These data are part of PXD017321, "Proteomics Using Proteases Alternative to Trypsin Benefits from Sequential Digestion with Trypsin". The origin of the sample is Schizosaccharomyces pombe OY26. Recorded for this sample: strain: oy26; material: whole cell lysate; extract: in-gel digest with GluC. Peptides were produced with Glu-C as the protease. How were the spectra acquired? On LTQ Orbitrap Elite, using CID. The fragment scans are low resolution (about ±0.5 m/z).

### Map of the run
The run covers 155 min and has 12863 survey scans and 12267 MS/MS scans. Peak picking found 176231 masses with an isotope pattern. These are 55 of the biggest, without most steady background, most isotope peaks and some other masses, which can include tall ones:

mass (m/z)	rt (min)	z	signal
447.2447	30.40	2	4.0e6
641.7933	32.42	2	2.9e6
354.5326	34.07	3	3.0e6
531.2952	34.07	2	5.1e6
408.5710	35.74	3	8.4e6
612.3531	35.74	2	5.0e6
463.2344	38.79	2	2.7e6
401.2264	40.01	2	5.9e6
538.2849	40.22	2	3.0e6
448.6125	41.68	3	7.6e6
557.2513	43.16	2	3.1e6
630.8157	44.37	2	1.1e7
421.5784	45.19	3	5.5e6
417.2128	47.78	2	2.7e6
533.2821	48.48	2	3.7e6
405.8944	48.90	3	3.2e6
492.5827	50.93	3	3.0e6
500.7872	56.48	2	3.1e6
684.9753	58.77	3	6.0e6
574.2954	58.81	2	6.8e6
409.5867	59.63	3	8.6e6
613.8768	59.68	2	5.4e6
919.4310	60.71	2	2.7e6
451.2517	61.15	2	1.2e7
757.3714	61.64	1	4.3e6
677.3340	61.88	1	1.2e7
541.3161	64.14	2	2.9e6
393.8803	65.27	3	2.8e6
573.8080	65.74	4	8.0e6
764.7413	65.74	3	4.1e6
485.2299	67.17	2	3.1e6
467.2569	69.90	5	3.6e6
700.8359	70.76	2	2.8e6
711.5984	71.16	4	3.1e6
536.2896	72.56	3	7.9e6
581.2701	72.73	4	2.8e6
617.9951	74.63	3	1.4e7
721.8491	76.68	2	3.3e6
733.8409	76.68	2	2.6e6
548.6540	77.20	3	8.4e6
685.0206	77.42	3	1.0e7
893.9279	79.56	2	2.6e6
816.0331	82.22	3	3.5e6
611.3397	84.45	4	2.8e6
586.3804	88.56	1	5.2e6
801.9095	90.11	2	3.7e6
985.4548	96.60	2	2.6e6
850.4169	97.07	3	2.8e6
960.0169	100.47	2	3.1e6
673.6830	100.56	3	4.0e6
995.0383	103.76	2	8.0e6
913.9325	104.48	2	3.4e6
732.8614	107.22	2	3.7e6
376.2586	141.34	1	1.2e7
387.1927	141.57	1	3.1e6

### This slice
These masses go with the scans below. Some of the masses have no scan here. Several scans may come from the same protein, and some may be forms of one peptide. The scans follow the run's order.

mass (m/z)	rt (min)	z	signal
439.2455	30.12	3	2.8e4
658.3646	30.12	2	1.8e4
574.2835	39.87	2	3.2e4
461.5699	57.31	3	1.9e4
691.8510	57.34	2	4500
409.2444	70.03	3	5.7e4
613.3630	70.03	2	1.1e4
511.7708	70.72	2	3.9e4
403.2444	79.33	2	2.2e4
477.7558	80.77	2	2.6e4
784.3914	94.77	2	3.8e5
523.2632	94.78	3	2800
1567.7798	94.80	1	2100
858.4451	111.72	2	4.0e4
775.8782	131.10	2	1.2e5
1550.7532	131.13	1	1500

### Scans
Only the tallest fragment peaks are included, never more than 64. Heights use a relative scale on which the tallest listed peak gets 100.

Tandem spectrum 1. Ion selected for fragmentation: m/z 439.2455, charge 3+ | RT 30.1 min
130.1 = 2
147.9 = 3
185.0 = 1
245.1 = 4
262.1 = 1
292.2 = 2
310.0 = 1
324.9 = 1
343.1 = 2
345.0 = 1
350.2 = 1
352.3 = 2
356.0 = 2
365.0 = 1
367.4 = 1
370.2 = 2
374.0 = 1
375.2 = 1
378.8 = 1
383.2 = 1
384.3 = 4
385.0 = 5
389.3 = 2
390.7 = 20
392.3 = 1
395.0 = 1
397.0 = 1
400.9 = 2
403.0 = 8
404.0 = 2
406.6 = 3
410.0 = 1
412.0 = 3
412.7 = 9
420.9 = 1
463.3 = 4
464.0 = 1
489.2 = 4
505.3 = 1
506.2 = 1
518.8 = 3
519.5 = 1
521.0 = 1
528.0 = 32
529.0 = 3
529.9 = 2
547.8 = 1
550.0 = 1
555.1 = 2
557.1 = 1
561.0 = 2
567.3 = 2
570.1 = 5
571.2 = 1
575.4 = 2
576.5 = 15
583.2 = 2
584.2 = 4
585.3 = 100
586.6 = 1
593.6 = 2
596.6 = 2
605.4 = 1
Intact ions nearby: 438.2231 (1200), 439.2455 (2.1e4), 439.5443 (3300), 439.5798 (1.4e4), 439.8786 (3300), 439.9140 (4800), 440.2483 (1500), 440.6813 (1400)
Candidate: IKKQKIDAENE, 98%
From: GTP-binding protein ypt2 (ypt2, P17609)
Assignments:
- 147.9: y1
- 390.7: b10^3+ or y3
- 463.3: b8^2+
- 528.0: b9^2+

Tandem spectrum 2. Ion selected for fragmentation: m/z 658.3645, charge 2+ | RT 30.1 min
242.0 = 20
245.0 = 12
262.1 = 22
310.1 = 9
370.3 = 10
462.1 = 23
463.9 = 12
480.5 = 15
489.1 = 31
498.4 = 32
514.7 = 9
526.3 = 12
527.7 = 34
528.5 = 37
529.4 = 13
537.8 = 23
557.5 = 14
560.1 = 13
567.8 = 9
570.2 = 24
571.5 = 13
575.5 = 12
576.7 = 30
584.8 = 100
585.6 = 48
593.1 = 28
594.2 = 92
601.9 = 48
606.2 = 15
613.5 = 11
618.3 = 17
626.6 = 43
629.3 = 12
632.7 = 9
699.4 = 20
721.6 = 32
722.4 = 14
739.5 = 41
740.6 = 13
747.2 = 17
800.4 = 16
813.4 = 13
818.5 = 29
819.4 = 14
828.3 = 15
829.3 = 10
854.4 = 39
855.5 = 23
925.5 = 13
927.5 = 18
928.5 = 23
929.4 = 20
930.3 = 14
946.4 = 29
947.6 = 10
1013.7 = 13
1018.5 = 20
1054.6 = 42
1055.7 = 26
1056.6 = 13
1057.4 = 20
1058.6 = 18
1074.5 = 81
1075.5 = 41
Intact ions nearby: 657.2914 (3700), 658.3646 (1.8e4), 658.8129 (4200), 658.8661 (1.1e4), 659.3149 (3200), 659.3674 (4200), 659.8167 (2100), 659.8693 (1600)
Candidate: IKKQKIDAENE, 99%
From: GTP-binding protein ypt2 (ypt2, P17609)
Assignments:
- 242.0: b2
- 262.1: y2
- 370.3: b3
- 462.1: y4
- 498.4: b4
- 537.8: y9^2+
- 560.1: y5-NH3
- 584.8: b10^2+
- 601.9: y10^2+
- 739.5: b6
- 740.6: b6 iso1
- 818.5: y7
- 819.4: y7 iso1
- 854.4: b7
- 855.5: b7 iso1
- 925.5: b8
- 946.4: y8
- 947.6: y8 iso1
- 1054.6: b9
- 1055.7: b9 iso1
- 1074.5: y9
- 1075.5: y9 iso1

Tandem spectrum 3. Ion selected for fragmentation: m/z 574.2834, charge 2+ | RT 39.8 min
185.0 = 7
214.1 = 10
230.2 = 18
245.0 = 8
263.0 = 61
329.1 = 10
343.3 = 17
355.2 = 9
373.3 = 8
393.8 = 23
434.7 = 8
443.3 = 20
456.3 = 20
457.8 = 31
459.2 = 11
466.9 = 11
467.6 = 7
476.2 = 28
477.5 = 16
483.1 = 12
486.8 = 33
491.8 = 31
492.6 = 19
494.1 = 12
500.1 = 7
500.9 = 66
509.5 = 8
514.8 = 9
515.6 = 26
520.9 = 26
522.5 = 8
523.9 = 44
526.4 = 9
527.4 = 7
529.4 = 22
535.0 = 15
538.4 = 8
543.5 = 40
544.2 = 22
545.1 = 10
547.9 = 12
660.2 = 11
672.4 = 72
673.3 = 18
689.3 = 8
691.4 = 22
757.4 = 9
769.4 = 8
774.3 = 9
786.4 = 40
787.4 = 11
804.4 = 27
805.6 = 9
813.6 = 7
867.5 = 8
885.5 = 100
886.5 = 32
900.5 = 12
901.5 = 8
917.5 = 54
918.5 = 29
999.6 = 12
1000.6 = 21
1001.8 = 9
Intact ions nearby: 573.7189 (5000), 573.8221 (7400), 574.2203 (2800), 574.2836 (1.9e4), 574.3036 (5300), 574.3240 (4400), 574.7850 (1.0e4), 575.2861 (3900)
Candidate: ASAKTNVNVDE, 99%
From: GTP-binding protein ypt2 (ypt2, P17609)
Assignments:
- 230.2: b3
- 263.0: y2
- 393.8: b8^2+
- 459.2: b5 or y4-NH3
- 476.2: y4
- 500.9: b10^2+
- 672.4: b7
- 673.3: b7 iso1
- 689.3: y6
- 769.4: b8-NH3
- 786.4: b8
- 787.4: b8 iso1
- 867.5: b9-H2O
- 885.5: b9
- 886.5: b9 iso1
- 918.5: y8
- 1000.6: b10
- 1001.8: b10 iso1

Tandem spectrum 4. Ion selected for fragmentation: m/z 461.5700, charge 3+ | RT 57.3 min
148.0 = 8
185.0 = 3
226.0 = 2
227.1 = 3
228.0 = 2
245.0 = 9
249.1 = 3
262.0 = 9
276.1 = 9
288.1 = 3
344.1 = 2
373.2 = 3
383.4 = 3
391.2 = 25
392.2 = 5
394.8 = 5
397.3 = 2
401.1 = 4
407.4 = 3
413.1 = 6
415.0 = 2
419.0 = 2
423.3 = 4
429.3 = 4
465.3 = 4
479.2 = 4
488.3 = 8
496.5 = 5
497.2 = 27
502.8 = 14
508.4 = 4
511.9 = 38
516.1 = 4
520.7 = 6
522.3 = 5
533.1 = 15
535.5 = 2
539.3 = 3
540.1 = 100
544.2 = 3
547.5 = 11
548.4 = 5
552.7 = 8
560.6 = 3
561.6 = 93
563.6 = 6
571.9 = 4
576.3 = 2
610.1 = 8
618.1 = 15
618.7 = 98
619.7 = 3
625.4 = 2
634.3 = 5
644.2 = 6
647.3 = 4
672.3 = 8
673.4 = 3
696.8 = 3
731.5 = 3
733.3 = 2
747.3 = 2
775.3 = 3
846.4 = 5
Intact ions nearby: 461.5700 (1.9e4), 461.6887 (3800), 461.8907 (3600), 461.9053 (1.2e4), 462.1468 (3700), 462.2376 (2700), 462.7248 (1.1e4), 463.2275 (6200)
Candidate: FKDPKTASFVNE, 99%
From: Protein PBDC1 homolog (SPBC3E7.07c, O59727)
Assignments:
- 148.0: y1
- 245.0: y2-NH3 or b4^2+
- 262.0: y2
- 276.1: b2
- 391.2: b3
- 392.2: b3 iso1
- 497.2: y9^2+
- 502.8: b9-H2O^2+
- 511.9: b9^2+
- 561.6: b10^2+
- 618.1: y11^2+ or b11^2+

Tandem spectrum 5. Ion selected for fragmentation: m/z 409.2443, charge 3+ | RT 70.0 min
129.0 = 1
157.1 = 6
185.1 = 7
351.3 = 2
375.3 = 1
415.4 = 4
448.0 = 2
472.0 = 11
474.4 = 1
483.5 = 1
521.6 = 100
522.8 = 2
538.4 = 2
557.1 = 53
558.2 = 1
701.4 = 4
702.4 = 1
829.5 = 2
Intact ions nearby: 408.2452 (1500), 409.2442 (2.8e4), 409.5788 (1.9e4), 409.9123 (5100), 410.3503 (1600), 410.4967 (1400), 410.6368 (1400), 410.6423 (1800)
Candidate: LAVLKYYKVE, 99%
From: Ubiquitin-ribosomal protein eS31A fusion protein (ubi3, P0C016) (or a close relative)
Assignments:
- 157.1: a2
- 185.1: b2
- 351.3: y5^2+
- 375.3: y3
- 415.4: y6^2+
- 472.0: y7^2+
- 521.6: y8^2+
- 557.1: y9^2+
- 701.4: y5
- 702.4: y5 iso1
- 829.5: y6

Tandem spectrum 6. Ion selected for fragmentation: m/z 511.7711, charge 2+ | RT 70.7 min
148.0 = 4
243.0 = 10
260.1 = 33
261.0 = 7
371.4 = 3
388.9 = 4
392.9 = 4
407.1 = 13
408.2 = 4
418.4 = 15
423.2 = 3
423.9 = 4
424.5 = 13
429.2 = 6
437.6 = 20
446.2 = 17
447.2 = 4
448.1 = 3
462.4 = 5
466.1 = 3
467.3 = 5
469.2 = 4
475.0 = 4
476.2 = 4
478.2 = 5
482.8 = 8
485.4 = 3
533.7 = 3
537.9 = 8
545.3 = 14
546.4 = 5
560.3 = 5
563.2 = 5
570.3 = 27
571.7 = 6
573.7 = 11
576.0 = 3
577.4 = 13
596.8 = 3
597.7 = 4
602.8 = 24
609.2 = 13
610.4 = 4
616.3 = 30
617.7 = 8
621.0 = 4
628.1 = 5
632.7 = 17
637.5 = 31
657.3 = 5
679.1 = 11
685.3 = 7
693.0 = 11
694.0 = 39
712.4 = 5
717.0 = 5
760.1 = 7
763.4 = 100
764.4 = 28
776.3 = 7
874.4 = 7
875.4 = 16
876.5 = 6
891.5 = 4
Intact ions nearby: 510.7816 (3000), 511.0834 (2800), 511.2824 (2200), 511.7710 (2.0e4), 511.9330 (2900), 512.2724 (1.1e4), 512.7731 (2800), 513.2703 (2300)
Candidate: MQFAVKAVE, 99%
From: Protein PBDC1 homolog (SPBC3E7.07c, O59727)
Assignments:
- 148.0: y1
- 243.0: b2-NH3
- 260.1: b2
- 407.1: b3
- 408.2: b3 iso1
- 429.2: y4-NH3
- 446.2: y4
- 447.2: y4 iso1
- 478.2: b4
- 545.3: y5
- 546.4: y5 iso1
- 560.3: b5-NH3
- 616.3: y6
- 763.4: y7
- 764.4: y7 iso1
- 776.3: b7
- 874.4: y8-NH3
- 875.4: b8
- 876.5: b8 iso1
- 891.5: y8

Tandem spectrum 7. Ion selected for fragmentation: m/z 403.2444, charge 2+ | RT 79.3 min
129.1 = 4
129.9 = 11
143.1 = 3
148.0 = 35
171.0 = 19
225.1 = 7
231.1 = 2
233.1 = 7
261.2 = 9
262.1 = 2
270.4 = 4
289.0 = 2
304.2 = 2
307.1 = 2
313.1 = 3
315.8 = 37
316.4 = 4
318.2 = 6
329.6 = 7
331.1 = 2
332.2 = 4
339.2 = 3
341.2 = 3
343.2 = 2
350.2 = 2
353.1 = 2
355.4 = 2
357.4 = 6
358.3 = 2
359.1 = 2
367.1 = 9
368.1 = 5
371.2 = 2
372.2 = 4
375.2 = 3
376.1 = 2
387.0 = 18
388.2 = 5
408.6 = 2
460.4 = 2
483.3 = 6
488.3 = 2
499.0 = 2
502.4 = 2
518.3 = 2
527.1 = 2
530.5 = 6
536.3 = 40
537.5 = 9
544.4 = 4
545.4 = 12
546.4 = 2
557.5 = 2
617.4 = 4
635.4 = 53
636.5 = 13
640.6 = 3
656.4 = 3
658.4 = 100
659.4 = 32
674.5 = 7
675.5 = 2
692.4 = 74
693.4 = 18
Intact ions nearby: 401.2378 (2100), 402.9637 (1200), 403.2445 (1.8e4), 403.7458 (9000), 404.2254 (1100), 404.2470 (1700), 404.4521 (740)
Candidate: LGVKFLE, 95%
From: GTP-binding protein ypt2 (ypt2, P17609)
Assignments:
- 143.1: a2
- 148.0: y1
- 171.0: b2
- 261.2: y2
- 518.3: y4-H2O
- 536.3: y4
- 537.5: y4 iso1
- 545.4: b5
- 546.4: b5 iso1
- 617.4: y5-H2O
- 635.4: y5
- 636.5: y5 iso1
- 658.4: b6
- 659.4: b6 iso1
- 692.4: y6
- 693.4: y6 iso1

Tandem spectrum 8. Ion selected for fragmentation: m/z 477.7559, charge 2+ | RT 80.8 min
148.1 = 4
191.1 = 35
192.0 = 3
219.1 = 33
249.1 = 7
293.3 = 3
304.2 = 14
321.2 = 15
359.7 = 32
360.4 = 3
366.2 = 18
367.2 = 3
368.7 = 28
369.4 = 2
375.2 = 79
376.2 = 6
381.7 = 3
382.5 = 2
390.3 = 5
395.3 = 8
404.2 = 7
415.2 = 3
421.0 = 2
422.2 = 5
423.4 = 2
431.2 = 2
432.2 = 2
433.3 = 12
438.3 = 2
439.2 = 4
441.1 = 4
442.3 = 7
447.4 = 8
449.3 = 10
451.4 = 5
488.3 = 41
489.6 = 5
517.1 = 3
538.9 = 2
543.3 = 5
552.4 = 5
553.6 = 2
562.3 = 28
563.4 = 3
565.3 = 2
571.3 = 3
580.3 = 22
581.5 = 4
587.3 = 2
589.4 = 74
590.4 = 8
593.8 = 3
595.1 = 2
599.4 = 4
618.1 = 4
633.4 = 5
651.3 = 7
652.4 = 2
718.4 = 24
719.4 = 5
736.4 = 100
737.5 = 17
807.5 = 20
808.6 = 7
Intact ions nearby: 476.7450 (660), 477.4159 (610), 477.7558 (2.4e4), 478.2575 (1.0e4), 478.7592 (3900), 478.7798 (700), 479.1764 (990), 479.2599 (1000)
Candidate: AFFTLARE, 99%
From: GTP-binding protein ypt2 (ypt2, P17609)
Assignments:
- 148.1: y1
- 191.1: a2
- 219.1: b2
- 304.2: y2
- 359.7: y6-H2O^2+
- 366.2: b3
- 367.2: b3 iso1
- 368.7: y6^2+
- 375.2: y3
- 376.2: y3 iso1
- 433.3: y7-H2O^2+
- 442.3: y7^2+
- 449.3: b4-H2O
- 488.3: y4
- 562.3: b5-H2O
- 563.4: b5-H2O iso1
- 571.3: y5-H2O
- 580.3: b5
- 581.5: b5 iso1
- 589.4: y5
- 590.4: y5 iso1
- 633.4: b6-H2O
- 651.3: b6
- 652.4: b6 iso1
- 718.4: y6-H2O
- 736.4: y6
- 737.5: y6 iso1
- 807.5: b7
- 808.6: b7 iso1

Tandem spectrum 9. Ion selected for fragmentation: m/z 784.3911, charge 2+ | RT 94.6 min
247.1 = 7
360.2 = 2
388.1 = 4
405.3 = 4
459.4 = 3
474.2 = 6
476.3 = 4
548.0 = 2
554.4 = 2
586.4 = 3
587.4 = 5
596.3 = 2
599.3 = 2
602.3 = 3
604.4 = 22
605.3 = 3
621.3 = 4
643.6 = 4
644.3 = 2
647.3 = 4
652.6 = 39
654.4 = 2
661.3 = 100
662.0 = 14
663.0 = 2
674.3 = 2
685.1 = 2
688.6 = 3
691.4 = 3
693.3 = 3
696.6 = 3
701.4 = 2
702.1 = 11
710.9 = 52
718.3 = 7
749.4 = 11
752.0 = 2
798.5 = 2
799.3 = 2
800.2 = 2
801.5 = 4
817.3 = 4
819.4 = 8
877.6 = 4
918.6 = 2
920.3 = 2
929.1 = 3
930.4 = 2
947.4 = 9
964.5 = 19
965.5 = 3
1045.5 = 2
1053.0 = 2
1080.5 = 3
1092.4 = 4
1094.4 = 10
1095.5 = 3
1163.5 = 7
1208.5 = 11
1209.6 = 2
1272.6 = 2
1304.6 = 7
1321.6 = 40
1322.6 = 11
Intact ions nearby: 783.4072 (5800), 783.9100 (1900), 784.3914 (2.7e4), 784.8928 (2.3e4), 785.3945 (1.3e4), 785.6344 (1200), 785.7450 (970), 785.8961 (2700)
Candidate: QIYAQSQQFNIVE, 99%
From: Uncharacterized protein C553.10 (SPCC553.10, O74947)
Assignments:
- 247.1: y2
- 360.2: y3
- 388.1: b3-NH3
- 405.3: b3
- 474.2: y4
- 476.3: b4
- 587.4: b5-NH3
- 604.4: b5
- 605.3: b5 iso1
- 621.3: y5
- 674.3: b6-NH3
- 691.4: b6
- 749.4: y6
- 801.5: b7-H2O
- 819.4: b7
- 930.4: b8-NH3
- 947.4: b8
- 964.5: y8
- 965.5: y8 iso1
- 1092.4: y9
- 1094.4: b9
- 1095.5: b9 iso1
- 1163.5: y10
- 1208.5: b10
- 1209.6: b10 iso1
- 1304.6: b11-NH3
- 1321.6: b11
- 1322.6: b11 iso1

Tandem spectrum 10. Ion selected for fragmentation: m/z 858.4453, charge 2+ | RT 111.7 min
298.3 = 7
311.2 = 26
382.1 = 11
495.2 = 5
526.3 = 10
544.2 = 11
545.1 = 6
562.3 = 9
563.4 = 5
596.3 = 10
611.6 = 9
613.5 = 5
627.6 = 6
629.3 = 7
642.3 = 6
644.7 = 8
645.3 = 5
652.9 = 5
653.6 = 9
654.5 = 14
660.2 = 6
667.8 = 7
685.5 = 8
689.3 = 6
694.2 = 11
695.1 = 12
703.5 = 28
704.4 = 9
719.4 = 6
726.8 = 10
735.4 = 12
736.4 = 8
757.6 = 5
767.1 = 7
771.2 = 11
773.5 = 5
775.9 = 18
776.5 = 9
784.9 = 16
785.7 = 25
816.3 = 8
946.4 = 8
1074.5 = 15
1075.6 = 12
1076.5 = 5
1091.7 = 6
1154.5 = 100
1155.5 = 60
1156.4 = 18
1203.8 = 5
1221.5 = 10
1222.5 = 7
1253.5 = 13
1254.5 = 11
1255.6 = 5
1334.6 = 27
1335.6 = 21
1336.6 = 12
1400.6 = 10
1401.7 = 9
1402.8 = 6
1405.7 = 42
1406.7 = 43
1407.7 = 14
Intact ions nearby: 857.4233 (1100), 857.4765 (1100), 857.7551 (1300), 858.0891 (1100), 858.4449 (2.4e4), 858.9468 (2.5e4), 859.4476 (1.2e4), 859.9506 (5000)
Candidate: TTIFVPRMQFLAYE, 99%
From: Protein PBDC1 homolog (SPBC3E7.07c, O59727)
Assignments:
- 298.3: b3-H2O
- 311.2: y2
- 382.1: y3
- 495.2: y4
- 544.2: b5-H2O
- 562.3: b5
- 642.3: y5
- 667.8: b11^2+
- 703.5: b12^2+
- 757.6: y12^2+
- 784.9: b13^2+
- 946.4: b8
- 1074.5: b9
- 1075.6: b9 iso1
- 1154.5: y9
- 1155.5: y9 iso1
- 1221.5: b10
- 1222.5: b10 iso1
- 1253.5: y10
- 1254.5: y10 iso1
- 1334.6: b11
- 1335.6: b11 iso1
- 1400.6: y11
- 1401.7: y11 iso1
- 1405.7: b12
- 1406.7: b12 iso1

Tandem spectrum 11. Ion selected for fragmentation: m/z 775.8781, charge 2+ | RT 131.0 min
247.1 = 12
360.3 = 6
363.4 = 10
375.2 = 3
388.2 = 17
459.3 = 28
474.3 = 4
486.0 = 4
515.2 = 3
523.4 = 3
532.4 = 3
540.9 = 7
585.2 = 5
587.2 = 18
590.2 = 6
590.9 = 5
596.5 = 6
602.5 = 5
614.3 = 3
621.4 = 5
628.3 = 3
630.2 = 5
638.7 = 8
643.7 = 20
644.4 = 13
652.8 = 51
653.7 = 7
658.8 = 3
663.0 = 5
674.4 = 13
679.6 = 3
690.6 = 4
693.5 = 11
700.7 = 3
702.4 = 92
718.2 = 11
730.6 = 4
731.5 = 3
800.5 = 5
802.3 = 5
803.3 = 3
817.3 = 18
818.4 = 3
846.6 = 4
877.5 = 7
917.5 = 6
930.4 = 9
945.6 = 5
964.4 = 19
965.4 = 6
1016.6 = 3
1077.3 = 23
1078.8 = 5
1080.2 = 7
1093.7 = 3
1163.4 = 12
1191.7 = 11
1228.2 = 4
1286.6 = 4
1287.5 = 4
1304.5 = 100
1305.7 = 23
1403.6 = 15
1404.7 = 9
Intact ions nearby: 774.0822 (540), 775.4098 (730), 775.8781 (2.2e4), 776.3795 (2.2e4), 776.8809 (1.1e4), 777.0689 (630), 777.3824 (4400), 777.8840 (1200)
Compared with scan 9, this peptide measures about 17.03 Da lighter. Shared peaks include scan 9's y2, y4, y5, y8 and y10. Moved by the same mass: scan 9's b3 to 388.2, b4 to 459.3, b5 to 587.2, b6 to 674.4, b7 to 802.3.
Candidate: [Gln->pyro-Glu]-QIYAQSQQFNIVE, 99%
From: Uncharacterized protein C553.10 (SPCC553.10, O74947)
Assignments:
- 247.1: y2
- 388.2: b3
- 459.3: b4
- 474.3: y4
- 587.2: b5
- 621.4: y5
- 674.4: b6
- 802.3: b7
- 803.3: b7 iso1
- 877.5: y7
- 930.4: b8
- 964.4: y8
- 965.4: y8 iso1
- 1077.3: b9
- 1163.4: y10
- 1191.7: b10
- 1286.6: b11-H2O
- 1287.5: b11-NH3
- 1304.5: b11
- 1305.7: b11 iso1
- 1403.6: b12
- 1404.7: b12 iso1

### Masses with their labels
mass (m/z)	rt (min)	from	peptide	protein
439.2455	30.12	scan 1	IKKQKIDAENE	ypt2
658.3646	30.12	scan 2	IKKQKIDAENE	ypt2
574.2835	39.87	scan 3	ASAKTNVNVDE	ypt2
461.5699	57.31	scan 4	FKDPKTASFVNE	SPBC3E7.07c
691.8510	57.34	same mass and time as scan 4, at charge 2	FKDPKTASFVNE	SPBC3E7.07c
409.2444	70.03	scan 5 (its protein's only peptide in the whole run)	LAVLKYYKVE	ubi3 (or a close relative) (rests on one peptide)
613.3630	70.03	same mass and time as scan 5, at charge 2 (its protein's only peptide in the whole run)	LAVLKYYKVE	ubi3 (or a close relative) (rests on one peptide)
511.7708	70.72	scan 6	MQFAVKAVE	SPBC3E7.07c
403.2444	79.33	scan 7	LGVKFLE	ypt2
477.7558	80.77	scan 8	AFFTLARE	ypt2
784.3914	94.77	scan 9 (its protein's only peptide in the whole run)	QIYAQSQQFNIVE	SPCC553.10 (rests on one peptide)
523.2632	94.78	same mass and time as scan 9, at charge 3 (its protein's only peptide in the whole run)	QIYAQSQQFNIVE	SPCC553.10 (rests on one peptide)
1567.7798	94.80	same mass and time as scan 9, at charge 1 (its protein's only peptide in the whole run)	QIYAQSQQFNIVE	SPCC553.10 (rests on one peptide)
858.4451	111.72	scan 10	TTIFVPRMQFLAYE	SPBC3E7.07c
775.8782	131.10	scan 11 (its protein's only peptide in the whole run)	[Gln->pyro-Glu]-QIYAQSQQFNIVE	SPCC553.10 (rests on one peptide)
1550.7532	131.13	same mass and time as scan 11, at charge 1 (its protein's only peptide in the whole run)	[Gln->pyro-Glu]-QIYAQSQQFNIVE	SPCC553.10 (rests on one peptide)

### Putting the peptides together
- Scans 1, 2, 3, 7 and 8: 4 peptides of GTP-binding protein ypt2 (ypt2, P17609). These scans cover residues 144-180 of its 200 residues.
- Scans 4, 6 and 10: 3 peptides of Protein PBDC1 homolog (SPBC3E7.07c, O59727). These scans cover residues 19-27, 64-75 and 119-132 of its 147 residues.